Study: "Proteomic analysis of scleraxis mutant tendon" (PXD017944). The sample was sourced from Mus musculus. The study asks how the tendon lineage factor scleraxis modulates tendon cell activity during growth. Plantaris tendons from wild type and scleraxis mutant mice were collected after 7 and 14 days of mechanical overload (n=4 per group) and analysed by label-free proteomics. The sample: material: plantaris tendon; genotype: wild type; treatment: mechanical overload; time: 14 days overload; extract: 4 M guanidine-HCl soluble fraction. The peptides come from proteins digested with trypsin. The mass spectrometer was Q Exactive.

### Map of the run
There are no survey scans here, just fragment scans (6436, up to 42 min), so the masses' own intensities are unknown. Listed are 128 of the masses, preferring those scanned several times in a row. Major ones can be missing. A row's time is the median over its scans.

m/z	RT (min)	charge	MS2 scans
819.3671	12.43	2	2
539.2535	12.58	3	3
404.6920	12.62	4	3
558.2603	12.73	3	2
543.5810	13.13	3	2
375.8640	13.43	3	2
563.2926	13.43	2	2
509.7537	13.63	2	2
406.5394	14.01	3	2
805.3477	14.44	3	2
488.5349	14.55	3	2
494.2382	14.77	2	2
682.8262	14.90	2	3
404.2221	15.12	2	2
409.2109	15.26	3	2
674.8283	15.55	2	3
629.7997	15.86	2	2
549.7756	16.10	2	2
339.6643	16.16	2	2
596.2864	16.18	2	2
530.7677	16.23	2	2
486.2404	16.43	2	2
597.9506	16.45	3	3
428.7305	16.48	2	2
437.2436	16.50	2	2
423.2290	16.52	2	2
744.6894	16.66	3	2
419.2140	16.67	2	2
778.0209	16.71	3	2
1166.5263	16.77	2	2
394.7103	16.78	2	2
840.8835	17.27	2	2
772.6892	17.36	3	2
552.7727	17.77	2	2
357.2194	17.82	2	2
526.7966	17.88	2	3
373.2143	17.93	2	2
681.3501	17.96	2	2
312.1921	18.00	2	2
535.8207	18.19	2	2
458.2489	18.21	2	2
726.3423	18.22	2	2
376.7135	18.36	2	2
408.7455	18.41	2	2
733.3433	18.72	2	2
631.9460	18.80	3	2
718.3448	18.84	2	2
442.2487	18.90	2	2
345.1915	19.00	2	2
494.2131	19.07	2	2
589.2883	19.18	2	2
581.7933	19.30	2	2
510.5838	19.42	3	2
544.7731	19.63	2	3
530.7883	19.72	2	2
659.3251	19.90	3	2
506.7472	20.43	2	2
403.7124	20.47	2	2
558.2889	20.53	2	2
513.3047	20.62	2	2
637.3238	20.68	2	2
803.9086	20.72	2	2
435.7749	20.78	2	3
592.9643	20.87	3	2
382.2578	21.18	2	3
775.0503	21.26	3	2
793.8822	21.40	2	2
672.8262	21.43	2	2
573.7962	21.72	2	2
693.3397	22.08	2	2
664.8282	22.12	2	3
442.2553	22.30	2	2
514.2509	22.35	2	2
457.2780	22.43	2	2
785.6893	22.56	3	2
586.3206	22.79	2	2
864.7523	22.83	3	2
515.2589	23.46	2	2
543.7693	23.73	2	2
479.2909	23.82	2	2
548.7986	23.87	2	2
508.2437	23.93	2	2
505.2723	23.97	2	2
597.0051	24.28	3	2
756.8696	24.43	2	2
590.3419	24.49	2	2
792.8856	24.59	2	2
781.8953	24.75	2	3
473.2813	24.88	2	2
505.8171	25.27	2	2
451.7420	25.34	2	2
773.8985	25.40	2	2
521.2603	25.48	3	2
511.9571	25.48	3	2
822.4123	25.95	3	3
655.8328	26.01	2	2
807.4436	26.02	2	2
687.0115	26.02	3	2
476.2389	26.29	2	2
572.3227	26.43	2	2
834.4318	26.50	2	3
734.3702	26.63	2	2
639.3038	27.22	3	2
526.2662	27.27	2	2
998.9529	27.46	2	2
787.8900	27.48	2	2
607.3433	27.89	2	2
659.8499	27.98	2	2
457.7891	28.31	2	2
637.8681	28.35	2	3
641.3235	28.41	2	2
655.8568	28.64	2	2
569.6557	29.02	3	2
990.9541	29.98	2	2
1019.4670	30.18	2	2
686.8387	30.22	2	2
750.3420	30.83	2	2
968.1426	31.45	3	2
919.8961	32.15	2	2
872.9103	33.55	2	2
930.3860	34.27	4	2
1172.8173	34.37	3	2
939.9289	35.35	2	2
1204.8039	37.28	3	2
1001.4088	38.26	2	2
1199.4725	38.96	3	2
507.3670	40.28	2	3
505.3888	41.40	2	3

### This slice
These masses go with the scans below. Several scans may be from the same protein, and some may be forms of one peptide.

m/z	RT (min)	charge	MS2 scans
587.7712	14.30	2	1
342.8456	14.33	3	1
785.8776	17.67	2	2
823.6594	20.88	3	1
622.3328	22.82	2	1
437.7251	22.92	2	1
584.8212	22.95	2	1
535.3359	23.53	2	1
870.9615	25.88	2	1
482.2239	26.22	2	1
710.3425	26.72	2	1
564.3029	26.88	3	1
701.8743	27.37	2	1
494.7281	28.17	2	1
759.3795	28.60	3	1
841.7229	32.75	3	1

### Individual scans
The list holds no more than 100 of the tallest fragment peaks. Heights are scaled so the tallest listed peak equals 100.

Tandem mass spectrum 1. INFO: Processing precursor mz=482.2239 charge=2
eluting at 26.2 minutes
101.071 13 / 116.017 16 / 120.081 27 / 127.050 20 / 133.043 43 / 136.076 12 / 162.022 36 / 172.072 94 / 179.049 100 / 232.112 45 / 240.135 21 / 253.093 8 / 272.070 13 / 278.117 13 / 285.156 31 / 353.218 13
Leading candidate: GNLLQC[+57.0215]VC[+57.0215] 0.98
From: Fibronectin (Fn1, P11276)
Annotated peaks: 101.071 = imm(Q) | 133.043 = imm(C(cam)) | 172.072 = b2 | 179.049 = y1 | 278.117 = y2 | 285.156 = b3

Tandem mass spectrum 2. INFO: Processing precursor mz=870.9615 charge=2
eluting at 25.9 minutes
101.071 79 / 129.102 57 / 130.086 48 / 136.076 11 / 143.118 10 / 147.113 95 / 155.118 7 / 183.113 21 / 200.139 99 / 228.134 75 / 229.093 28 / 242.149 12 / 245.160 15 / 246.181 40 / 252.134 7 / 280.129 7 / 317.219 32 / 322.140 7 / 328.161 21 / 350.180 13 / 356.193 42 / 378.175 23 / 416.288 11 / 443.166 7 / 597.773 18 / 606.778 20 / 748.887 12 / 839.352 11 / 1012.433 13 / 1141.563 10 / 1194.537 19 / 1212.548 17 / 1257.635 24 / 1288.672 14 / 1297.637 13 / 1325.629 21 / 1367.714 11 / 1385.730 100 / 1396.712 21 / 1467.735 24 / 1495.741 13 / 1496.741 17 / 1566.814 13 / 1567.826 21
Leading candidate: NLQPGSEYTVTLVAVK with a sodium ion in place of a proton (+21.982 Da); the site is not settled 0.90
From: Fibronectin (Fn1, P11276)
Annotated peaks: 101.071 = imm(Q) | 129.102 = y1-H2O | 130.086 = y1-NH3 | 136.076 = imm(Y) | 147.113 = y1 | 200.139 = a2 | 228.134 = b2 | 242.149 = internal LQ | 246.181 = y2 | 317.219 = y3 | 356.193 = b3 | 416.288 = y4 | 748.887 = y14-NH3++ | 1012.433 = b9 | 1194.537 = b11-H2O | 1212.548 = b11 | 1288.672 = y12 | 1297.637 = a12 | 1325.629 = b12 | 1367.714 = y13-H2O | 1385.730 = y13 | 1495.741 = b14 | 1496.741 = b14 iso1

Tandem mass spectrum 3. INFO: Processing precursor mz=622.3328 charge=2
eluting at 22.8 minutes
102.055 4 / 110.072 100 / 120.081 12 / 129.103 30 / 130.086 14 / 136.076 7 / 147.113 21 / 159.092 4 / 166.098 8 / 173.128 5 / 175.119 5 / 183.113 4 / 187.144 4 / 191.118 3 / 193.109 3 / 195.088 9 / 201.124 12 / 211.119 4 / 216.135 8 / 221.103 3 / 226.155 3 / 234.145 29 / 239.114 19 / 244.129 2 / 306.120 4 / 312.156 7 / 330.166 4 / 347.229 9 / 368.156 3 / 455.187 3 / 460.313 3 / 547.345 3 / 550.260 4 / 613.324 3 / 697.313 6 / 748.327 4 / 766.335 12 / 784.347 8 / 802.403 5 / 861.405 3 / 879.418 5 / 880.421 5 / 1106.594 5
Leading candidate: HTESLESLLSK 0.99
From: Cytoskeleton-associated protein 4 (Ckap4, Q8BMK4)
Annotated peaks: 102.055 = imm(E) | 110.072 = imm(H) | 129.103 = y1-H2O | 130.086 = y1-NH3 | 147.113 = y1 | 173.128 = internal SL-CO | 183.113 = internal SL-H2O | 201.124 = internal SL | 211.119 = a2 | 216.135 = y2-H2O | 221.103 = b2-H2O | 234.145 = y2 | 239.114 = b2 | 312.156 = internal ESL-H2O | 330.166 = internal ESL | 347.229 = y3 | 368.156 = b3 | 455.187 = b4 | 460.313 = y4 | 547.345 = y5 | 550.260 = b5-H2O | 613.324 = p-H2O++ | 697.313 = b6 | 766.335 = b7-H2O | 784.347 = b7 | 879.418 = b8-H2O | 880.421 = b8-H2O iso1 | 1106.594 = y10

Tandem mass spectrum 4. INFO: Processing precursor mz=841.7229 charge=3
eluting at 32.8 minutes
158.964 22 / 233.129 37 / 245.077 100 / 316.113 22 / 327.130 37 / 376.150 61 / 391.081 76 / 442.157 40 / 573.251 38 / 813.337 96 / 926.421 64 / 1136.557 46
Leading candidate: DEASGIIPYDPDNPLISMC[+57.0215]PYR 0.90
From: Decorin (Dcn, P28654)
Annotated peaks: 245.077 = b2 | 316.113 = b3 | 327.130 = internal PDN | 376.150 = internal PYD | 442.157 = b5-H2O | 573.251 = b6 | 813.337 = y6 | 926.421 = y7 | 1136.557 = y9

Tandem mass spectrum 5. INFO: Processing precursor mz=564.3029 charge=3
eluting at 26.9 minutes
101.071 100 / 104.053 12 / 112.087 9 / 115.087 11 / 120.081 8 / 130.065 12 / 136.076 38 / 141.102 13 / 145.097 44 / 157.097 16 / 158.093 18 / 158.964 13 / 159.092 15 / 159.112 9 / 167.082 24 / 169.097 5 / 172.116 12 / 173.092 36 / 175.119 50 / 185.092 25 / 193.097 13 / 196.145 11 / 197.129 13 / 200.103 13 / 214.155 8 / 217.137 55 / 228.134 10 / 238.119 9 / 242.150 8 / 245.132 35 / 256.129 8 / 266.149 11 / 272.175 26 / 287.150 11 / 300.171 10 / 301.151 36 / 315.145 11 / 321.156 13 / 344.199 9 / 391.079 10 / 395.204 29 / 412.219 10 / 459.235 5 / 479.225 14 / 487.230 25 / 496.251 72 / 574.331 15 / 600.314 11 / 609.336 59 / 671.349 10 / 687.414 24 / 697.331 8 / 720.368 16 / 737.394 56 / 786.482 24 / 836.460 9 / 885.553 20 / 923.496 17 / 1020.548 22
Leading candidate: TAQWIAPSVQLTGYR 0.99
From: Fibronectin (Fn1, P11276)
Annotated peaks: 101.071 = imm(Q) | 112.087 = imm(R-NH3) | 136.076 = imm(Y) | 141.102 = internal AP-CO | 145.097 = a2 | 157.097 = internal PS-CO | 158.093 = y1-NH3 | 159.092 = imm(W) | 167.082 = internal PS-H2O | 169.097 = internal AP | 173.092 = b2 | 175.119 = y1 | 185.092 = internal PS | 200.103 = internal AQ | 214.155 = internal QL-CO | 228.134 = internal VQ | 238.119 = internal APS-H2O | 242.150 = internal QL | 256.129 = internal APS | 272.175 = internal WI-CO | 287.150 = internal QW-CO | 300.171 = internal WI | 301.151 = b3 | 315.145 = internal QW | 321.156 = y2-NH3 | 395.204 = y3 | 412.219 = internal PSVQ | 459.235 = a4 | 479.225 = y4-NH3 | 487.230 = b4 | 496.251 = y4 | 600.314 = b5 | 609.336 = y5 | 671.349 = b6 | 720.368 = y6-NH3 | 737.394 = y6 | 836.460 = y7 | 923.496 = y8 | 1020.548 = y9

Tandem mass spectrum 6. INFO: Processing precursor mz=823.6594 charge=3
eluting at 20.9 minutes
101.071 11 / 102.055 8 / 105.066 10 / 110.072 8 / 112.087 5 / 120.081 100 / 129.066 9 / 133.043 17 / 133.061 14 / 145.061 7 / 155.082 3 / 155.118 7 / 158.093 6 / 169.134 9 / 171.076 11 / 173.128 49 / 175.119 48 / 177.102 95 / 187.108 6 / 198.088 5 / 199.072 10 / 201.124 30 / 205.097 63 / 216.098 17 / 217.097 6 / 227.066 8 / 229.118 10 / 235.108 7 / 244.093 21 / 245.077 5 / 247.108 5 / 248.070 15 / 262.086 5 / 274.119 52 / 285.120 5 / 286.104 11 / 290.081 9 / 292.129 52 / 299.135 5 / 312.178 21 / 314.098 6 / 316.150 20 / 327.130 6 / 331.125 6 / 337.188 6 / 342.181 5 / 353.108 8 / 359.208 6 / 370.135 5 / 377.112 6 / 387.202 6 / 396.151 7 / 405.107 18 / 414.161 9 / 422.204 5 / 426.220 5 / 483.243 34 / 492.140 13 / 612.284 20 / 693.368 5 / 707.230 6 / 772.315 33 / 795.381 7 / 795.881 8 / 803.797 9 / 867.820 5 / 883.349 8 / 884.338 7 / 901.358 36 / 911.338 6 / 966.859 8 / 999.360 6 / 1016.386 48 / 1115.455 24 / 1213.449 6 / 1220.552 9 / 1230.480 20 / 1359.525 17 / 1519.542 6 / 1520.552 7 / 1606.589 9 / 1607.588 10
Leading candidate: GFSLDQSGASC[+57.0215]EDVDEC[+57.0215]EGNHR 0.99
From: Fibrillin-1 (Fbn1, Q61554)
Annotated peaks: 101.071 = imm(Q) | 102.055 = imm(E) | 110.072 = imm(H) | 112.087 = imm(R-NH3) | 120.081 = imm(F) | 129.066 = internal GA | 133.043 = imm(C(cam)) | 145.061 = internal SG | 158.093 = y1-NH3 | 173.128 = internal SL-CO | 175.119 = y1 | 177.102 = a2 | 198.088 = internal QS-H2O | 201.124 = internal SL | 205.097 = b2 | 216.098 = internal QS | 217.097 = internal FS-H2O | 227.066 = internal ED-H2O | 229.118 = internal LD | 235.108 = internal FS | 244.093 = internal DQ | 245.077 = internal ED | 248.070 = internal SC[+57.0215] | 262.086 = internal C[+57.0215]E-CO | 274.119 = b3-H2O | 290.081 = internal C[+57.0215]E | 292.129 = b3 | 312.178 = y2 | 316.150 = internal SLD | 331.125 = internal DQS | 377.112 = internal SC[+57.0215]E | 387.202 = b4-H2O | 405.107 = internal C[+57.0215]ED | 426.220 = y3 | 483.243 = y4 | 492.140 = internal SC[+57.0215]ED | 612.284 = y5 | 772.315 = y6 | 803.797 = y13++ | 867.820 = y15++ | 883.349 = y7-H2O | 884.338 = y7-NH3 | 901.358 = y7 | 911.338 = y16++ | 966.859 = y17-NH3++ | 999.360 = y8-NH3 | 1016.386 = y8 | 1115.455 = y9 | 1213.449 = y10-NH3 | 1230.480 = y10 | 1359.525 = y11 | 1519.542 = y12 | 1520.552 = y12 iso1 | 1606.589 = y13 | 1607.588 = y13 iso1

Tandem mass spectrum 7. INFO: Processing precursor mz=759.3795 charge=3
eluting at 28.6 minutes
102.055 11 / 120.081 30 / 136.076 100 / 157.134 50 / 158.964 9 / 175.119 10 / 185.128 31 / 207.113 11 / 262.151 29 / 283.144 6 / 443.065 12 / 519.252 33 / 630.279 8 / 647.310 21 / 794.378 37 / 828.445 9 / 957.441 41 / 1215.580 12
Leading candidate: ALESTGAVVYAGSLYFQGAESR 0.90
From: Myocilin (Myoc, O70624)
Annotated peaks: 102.055 = imm(E) | 120.081 = imm(F) | 136.076 = imm(Y) | 157.134 = a2 | 175.119 = y1 | 185.128 = b2 | 262.151 = y2 | 519.252 = y5 | 630.279 = y6-NH3 | 647.310 = y6 | 794.378 = y7 | 828.445 = b9 | 957.441 = y8

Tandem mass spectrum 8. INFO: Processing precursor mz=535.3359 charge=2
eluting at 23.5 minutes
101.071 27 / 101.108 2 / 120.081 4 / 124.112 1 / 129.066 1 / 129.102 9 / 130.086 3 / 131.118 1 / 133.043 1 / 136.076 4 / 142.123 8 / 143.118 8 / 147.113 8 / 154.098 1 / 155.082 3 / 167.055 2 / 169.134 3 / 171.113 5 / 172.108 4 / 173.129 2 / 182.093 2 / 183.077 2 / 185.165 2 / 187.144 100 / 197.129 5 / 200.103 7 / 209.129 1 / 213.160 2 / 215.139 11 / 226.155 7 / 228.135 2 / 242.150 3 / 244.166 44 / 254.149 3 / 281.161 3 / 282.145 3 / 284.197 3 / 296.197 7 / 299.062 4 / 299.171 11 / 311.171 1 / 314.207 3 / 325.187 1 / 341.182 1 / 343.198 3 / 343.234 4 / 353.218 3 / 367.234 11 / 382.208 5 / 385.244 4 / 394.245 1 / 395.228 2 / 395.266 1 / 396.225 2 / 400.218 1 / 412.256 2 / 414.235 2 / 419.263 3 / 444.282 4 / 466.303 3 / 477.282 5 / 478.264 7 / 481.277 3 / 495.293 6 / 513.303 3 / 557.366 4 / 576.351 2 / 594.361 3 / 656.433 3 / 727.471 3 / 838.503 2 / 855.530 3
Leading candidate: TIQAVLTVPK 0.99
From: Pigment epithelium-derived factor (Serpinf1, P97298)
Annotated peaks: 101.071 = imm(Q) | 101.108 = imm(K) | 129.102 = y1-H2O | 130.086 = y1-NH3 | 143.118 = internal AV-CO | 147.113 = y1 | 171.113 = internal AV | 172.108 = internal QA-CO | 185.165 = internal VL-CO | 187.144 = a2 | 197.129 = b2-H2O | 200.103 = internal QA | 213.160 = internal VL | 215.139 = b2 | 226.155 = y2-H2O | 242.150 = internal IQ | 244.166 = y2 | 284.197 = internal AVL | 296.197 = internal VLT-H2O | 299.171 = internal QAV | 314.207 = internal VLT | 325.187 = b3-H2O | 343.198 = b3 | 343.234 = y3 | 385.244 = internal AVLT | 396.225 = b4-H2O | 412.256 = internal IQAV | 414.235 = b4 | 419.263 = y8-H2O++ | 444.282 = y4 | 495.293 = b5-H2O | 513.303 = b5 | 557.366 = y5 | 656.433 = y6 | 727.471 = y7 | 838.503 = y8-NH3 | 855.530 = y8

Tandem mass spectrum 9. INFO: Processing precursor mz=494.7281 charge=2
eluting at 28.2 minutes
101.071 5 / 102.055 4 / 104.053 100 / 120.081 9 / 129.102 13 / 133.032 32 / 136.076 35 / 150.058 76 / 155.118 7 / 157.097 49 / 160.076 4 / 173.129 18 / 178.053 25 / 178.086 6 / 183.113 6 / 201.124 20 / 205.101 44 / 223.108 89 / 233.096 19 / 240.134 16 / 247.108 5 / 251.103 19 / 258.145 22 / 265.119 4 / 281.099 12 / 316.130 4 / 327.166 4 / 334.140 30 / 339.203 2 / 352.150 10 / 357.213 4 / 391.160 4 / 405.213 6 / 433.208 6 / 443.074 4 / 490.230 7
Leading candidate: unassigned

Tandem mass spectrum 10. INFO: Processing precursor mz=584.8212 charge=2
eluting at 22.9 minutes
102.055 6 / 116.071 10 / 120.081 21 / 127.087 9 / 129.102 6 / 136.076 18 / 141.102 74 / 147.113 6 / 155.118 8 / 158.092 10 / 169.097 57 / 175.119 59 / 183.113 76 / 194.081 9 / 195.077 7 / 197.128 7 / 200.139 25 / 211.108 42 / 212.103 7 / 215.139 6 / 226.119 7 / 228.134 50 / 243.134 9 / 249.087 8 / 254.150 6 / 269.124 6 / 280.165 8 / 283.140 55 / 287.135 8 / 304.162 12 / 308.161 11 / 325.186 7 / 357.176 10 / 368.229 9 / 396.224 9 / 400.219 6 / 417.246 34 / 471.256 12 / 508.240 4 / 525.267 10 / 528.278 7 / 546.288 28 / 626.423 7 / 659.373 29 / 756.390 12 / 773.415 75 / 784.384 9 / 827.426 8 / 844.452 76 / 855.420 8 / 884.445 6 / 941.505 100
Leading candidate: LNPANLELER 0.99
From: Myocilin (Myoc, O70624)
Annotated peaks: 102.055 = imm(E) | 141.102 = internal PA-CO | 158.092 = y1-NH3 | 169.097 = internal PA | 175.119 = y1 | 200.139 = a2 | 211.108 = b2-NH3 | 212.103 = internal NP | 215.139 = internal LE-CO | 228.134 = b2 | 243.134 = internal LE | 283.140 = internal NPA | 287.135 = y2-NH3 | 304.162 = y2 | 308.161 = b3-NH3 | 325.186 = b3 | 357.176 = internal NLE | 368.229 = a4 | 396.224 = b4 | 400.219 = y3-NH3 | 417.246 = y3 | 471.256 = y8++ | 525.267 = internal PANLE | 528.278 = y9++ | 546.288 = y4 | 659.373 = y5 | 756.390 = y6-NH3 | 773.415 = y6 | 827.426 = y7-NH3 | 844.452 = y7 | 941.505 = y8

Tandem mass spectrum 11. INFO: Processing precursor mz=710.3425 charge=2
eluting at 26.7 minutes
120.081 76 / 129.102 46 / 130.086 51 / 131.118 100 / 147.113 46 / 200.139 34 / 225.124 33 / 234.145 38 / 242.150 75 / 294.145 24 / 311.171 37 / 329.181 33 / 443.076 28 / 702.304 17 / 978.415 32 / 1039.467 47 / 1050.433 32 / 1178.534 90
Leading candidate: LQSLFESPDFSK with a sodium ion in place of a proton (+21.982 Da); the site is not settled 0.90
From: Pigment epithelium-derived factor (Serpinf1, P97298)
Annotated peaks: 120.081 = imm(F) | 129.102 = y1-H2O | 130.086 = y1-NH3 | 147.113 = y1 | 225.124 = b2-NH3 | 234.145 = y2 | 242.150 = b2 | 311.171 = b3-H2O | 329.181 = b3 | 702.304 = y6 | 978.415 = y8 | 1039.467 = b9 | 1178.534 = y10

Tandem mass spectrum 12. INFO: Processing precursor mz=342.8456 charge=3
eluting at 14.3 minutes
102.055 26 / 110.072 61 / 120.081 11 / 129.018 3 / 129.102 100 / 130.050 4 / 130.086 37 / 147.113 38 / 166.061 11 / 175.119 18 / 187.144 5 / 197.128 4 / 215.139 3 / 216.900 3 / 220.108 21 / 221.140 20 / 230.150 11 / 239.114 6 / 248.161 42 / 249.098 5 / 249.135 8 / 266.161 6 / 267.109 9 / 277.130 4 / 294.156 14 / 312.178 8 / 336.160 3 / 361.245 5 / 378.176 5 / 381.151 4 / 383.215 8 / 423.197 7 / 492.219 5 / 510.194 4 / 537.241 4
Leading candidate: [+57.0215]-VHENEITK 0.70
From: Decorin (Dcn, P28654), if the peptide is right
Annotated peaks: 102.055 = imm(E) | 110.072 = imm(H) | 129.102 = a1 | 130.086 = y1-NH3 | 147.113 = y1 | 187.144 = internal IT-CO | 197.128 = internal IT-H2O | 215.139 = internal IT | 230.150 = y2-H2O | 239.114 = internal HE-CO | 248.161 = y2 | 249.098 = internal HE-H2O | 266.161 = a2 | 267.109 = internal HE | 294.156 = b2 | 361.245 = y3 | 381.151 = internal HEN | 423.197 = b3 | 510.194 = internal HENE | 537.241 = b4

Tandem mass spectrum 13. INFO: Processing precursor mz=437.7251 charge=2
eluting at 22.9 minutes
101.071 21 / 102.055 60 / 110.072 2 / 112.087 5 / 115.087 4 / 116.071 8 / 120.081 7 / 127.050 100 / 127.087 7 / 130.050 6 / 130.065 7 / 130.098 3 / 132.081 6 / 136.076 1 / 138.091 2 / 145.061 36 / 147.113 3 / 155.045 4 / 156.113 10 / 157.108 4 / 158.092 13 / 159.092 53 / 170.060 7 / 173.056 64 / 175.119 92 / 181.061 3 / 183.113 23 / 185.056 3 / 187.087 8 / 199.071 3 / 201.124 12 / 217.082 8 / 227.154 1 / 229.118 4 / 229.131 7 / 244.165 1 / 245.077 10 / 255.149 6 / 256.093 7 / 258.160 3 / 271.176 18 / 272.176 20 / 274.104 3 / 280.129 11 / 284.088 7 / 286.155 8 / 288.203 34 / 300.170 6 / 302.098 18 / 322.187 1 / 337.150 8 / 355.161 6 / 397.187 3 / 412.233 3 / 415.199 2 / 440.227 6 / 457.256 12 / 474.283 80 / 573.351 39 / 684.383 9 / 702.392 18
Leading candidate: GDEVWLR 0.99
From: Complement C1q tumor necrosis factor-related protein 3 (C1qtnf3, Q9ES30)
Annotated peaks: 102.055 = imm(E) | 112.087 = imm(R-NH3) | 145.061 = a2 | 155.045 = b2-H2O | 157.108 = y1-H2O | 158.092 = y1-NH3 | 159.092 = imm(W) | 173.056 = b2 | 175.119 = y1 | 201.124 = internal EV-CO | 217.082 = internal DE-CO | 229.118 = internal EV | 245.077 = internal DE | 258.160 = internal VW-CO | 271.176 = y2-NH3 | 272.176 = internal WL-CO | 274.104 = a3 | 284.088 = b3-H2O | 286.155 = internal VW | 288.203 = y2 | 300.170 = internal WL | 302.098 = b3 | 397.187 = internal EVW-H2O | 415.199 = internal EVW | 457.256 = y3-NH3 | 474.283 = y3 | 573.351 = y4 | 684.383 = y5-H2O | 702.392 = y5

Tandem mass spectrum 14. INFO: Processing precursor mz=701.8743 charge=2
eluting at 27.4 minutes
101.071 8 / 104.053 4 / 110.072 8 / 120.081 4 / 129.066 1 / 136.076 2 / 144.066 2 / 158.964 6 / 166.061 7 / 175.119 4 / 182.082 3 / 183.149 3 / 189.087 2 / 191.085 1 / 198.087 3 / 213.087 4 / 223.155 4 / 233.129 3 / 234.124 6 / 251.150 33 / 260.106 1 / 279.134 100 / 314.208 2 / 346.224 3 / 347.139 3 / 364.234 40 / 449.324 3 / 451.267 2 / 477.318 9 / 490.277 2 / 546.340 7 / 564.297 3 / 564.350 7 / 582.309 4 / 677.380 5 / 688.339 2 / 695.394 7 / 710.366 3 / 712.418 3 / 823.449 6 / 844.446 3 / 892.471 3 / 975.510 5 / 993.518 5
Leading candidate: IHLISMQSTIPY 0.99
From: Fibrinogen gamma chain (Fgg, Q8VCM7)
Annotated peaks: 101.071 = imm(Q) | 104.053 = imm(M) | 110.072 = imm(H) | 136.076 = imm(Y) | 182.082 = y1 | 189.087 = internal ST | 223.155 = a2 | 251.150 = b2 | 260.106 = internal MQ | 279.134 = y2 | 314.208 = internal LIS | 346.224 = b3-H2O | 347.139 = internal SMQ | 364.234 = b3 | 449.324 = a4 | 451.267 = internal HLIS | 477.318 = b4 | 546.340 = b5-H2O | 564.350 = b5 | 677.380 = b6-H2O | 695.394 = b6 | 823.449 = b7 | 892.471 = b8-H2O | 993.518 = b9-H2O

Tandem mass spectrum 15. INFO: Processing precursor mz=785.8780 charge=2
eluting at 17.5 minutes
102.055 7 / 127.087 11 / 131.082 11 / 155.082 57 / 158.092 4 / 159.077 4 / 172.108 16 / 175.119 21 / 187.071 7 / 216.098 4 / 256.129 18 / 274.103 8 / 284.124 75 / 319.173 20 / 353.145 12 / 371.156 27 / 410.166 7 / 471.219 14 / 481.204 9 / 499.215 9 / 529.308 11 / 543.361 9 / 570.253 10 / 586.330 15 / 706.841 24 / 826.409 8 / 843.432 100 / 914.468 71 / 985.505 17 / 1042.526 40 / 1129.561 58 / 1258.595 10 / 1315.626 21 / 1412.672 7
Leading candidate: GTPGESGAAGP[+15.9949]SGPIGSR 0.70
From: Collagen alpha-2(I) chain (Col1a2, Q01149), if the peptide is right
Annotated peaks: 102.055 = imm(E) | 127.087 = internal PG-CO | 131.082 = a2 | 155.082 = internal PG | 158.092 = y1-NH3 | 159.077 = b2 | 175.119 = y1 | 187.071 = internal GE | 216.098 = internal SGA | 256.129 = b3 | 274.103 = internal GES | 284.124 = internal PGE | 319.173 = y3 | 371.156 = internal PGES | 499.215 = internal PGESGA | 529.308 = y5 | 586.330 = y6 | 706.841 = y16++ | 826.409 = y9-NH3 | 843.432 = y9 | 914.468 = y10 | 985.505 = y11 | 1042.526 = y12 | 1129.561 = y13 | 1258.595 = y14 | 1315.626 = y15 | 1412.672 = y16

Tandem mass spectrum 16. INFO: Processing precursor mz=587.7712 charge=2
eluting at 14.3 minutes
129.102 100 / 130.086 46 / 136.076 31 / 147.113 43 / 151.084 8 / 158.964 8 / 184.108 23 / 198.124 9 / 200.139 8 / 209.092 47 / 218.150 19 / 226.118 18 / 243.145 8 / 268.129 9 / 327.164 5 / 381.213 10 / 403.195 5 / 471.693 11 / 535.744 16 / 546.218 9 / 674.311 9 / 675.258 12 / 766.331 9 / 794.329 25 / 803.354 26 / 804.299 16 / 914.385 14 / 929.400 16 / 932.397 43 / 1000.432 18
Leading candidate: NKEEAAEYAK + a sodium ion in place of a proton (+21.982 Da) (site open) 0.90
From: Small ribosomal subunit protein eS6 (Rps6, P62754)
Annotated peaks: 129.102 = y1-H2O | 130.086 = y1-NH3 | 136.076 = imm(Y) | 147.113 = y1 | 200.139 = y2-H2O | 218.150 = y2 | 226.118 = b2-NH3 | 243.145 = b2 | 381.213 = y3 | 674.311 = y6 | 766.331 = a7 | 794.329 = b7 | 803.354 = y7 | 914.385 = y8-H2O | 932.397 = y8

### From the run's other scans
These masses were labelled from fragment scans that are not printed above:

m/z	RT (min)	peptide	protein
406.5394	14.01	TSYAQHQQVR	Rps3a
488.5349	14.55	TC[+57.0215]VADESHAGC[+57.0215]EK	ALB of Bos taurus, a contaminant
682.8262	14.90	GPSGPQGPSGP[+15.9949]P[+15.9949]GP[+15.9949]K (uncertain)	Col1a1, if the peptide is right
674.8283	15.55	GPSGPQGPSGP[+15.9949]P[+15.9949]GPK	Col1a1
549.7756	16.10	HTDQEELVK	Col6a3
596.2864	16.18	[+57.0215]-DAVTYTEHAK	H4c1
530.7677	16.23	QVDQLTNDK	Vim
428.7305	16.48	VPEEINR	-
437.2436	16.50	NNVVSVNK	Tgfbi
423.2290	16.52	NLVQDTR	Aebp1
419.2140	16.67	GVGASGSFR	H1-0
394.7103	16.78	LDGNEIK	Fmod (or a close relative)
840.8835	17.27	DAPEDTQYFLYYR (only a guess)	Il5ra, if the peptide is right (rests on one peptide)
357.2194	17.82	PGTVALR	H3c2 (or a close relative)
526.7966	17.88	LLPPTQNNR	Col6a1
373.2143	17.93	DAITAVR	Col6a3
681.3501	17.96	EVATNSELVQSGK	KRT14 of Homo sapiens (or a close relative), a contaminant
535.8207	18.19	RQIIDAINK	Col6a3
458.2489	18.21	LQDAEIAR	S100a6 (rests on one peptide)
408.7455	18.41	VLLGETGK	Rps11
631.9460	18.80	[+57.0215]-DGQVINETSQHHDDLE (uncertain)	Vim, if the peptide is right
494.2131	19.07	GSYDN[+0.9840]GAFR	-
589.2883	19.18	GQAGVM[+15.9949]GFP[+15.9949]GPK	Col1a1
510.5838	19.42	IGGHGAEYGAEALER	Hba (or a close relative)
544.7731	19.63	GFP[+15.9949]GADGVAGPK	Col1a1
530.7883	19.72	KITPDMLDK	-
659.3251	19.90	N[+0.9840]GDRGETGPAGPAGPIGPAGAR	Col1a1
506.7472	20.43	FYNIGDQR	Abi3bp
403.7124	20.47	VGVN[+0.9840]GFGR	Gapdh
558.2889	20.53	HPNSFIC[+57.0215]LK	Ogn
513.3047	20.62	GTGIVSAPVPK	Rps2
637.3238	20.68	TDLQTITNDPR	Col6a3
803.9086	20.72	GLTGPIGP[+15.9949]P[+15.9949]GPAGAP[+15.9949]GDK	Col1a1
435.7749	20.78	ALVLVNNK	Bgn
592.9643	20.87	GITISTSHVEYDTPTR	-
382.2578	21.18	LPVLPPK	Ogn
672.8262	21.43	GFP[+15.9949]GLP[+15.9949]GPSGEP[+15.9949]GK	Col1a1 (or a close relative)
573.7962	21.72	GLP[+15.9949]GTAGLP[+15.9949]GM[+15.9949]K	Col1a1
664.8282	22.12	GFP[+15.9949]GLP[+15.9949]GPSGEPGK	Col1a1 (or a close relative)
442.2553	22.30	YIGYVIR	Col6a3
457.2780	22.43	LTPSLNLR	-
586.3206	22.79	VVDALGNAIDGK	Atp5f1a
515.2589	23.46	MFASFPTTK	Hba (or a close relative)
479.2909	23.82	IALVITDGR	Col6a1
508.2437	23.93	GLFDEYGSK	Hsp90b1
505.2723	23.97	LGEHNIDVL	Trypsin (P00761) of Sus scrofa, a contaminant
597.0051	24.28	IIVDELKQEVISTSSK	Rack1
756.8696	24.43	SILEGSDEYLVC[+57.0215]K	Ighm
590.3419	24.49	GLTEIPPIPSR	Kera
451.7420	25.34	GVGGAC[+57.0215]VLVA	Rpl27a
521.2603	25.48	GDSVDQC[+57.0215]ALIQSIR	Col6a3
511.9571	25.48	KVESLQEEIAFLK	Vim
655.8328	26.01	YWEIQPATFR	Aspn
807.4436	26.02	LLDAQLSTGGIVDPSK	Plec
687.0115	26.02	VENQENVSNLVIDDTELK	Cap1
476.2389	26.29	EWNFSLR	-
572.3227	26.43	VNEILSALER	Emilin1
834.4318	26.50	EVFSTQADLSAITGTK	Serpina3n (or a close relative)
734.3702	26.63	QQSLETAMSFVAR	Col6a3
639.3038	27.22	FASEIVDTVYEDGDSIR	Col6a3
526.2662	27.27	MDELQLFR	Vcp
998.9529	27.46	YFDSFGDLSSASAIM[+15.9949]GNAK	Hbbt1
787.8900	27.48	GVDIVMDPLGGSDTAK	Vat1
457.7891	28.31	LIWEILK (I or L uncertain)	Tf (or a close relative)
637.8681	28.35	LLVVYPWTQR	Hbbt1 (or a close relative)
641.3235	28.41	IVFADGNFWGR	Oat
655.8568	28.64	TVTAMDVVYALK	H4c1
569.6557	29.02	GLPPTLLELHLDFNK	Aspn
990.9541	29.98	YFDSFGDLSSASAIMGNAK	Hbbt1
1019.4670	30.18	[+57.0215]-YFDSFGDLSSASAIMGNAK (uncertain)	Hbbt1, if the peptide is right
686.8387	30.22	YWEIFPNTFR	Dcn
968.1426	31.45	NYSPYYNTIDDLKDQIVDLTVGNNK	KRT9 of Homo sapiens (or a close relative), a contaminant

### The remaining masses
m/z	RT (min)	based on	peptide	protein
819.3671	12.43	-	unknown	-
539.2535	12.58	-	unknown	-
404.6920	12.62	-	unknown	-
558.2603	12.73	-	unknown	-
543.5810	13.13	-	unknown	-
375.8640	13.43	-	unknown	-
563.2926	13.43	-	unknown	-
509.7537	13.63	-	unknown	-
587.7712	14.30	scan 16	NKEEAAEYAK + a sodium ion in place of a proton (+21.982 Da) (site open)	Rps6
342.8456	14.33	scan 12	[+57.0215]-VHENEITK (uncertain)	Dcn, if the peptide is right
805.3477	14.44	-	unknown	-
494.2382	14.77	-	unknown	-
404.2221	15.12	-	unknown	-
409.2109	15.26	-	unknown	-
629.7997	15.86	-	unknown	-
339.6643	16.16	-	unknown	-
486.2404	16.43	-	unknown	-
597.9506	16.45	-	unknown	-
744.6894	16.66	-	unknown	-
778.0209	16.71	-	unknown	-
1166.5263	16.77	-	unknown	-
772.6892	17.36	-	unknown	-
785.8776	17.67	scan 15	GTPGESGAAGP[+15.9949]SGPIGSR (uncertain)	Col1a2, if the peptide is right
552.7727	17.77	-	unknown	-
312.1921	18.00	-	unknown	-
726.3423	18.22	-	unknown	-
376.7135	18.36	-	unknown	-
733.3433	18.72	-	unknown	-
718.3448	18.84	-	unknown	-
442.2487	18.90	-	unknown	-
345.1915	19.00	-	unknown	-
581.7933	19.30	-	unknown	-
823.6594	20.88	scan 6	GFSLDQSGASC[+57.0215]EDVDEC[+57.0215]EGNHR	Fbn1
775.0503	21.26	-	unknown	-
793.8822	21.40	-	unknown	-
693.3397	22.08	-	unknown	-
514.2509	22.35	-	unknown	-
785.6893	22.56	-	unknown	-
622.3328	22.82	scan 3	HTESLESLLSK	Ckap4
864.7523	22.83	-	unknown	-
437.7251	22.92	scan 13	GDEVWLR	C1qtnf3
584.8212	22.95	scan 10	LNPANLELER	Myoc
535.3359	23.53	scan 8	TIQAVLTVPK	Serpinf1
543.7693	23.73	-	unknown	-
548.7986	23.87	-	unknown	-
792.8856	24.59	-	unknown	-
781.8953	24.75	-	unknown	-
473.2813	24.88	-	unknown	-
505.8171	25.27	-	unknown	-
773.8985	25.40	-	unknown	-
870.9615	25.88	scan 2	NLQPGSEYTVTLVAVK and a sodium ion in place of a proton (+21.982 Da), position not fixed by the fragments	Fn1
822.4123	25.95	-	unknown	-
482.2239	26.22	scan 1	GNLLQC[+57.0215]VC[+57.0215]	Fn1
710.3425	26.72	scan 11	LQSLFESPDFSK with a sodium ion in place of a proton (+21.982 Da); the site is not settled	Serpinf1
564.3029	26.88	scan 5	TAQWIAPSVQLTGYR	Fn1
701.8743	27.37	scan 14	IHLISMQSTIPY	Fgg
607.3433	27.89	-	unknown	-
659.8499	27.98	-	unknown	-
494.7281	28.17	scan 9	unknown	-
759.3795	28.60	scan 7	ALESTGAVVYAGSLYFQGAESR	Myoc
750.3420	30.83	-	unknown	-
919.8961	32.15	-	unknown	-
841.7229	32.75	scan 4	DEASGIIPYDPDNPLISMC[+57.0215]PYR	Dcn
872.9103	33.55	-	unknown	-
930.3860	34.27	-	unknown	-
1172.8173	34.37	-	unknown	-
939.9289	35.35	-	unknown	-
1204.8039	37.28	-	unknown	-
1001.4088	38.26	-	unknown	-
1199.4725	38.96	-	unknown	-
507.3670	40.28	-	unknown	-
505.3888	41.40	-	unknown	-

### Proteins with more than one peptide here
- Scans 1, 2 and 5: 3 peptides of Fibronectin (Fn1, P11276). These scans cover residues 254-261, 1054-1069 and 1829-1843 of its 2477 residues.
- Scans 7 and 10: 2 peptides of Myocilin (Myoc, O70624). These scans cover residues 307-328 and 392-401 of its 490 residues.
- Scans 8 and 11: 2 peptides of Pigment epithelium-derived factor (Serpinf1, P97298). These scans cover residues 306-315 and 333-344 of its 417 residues.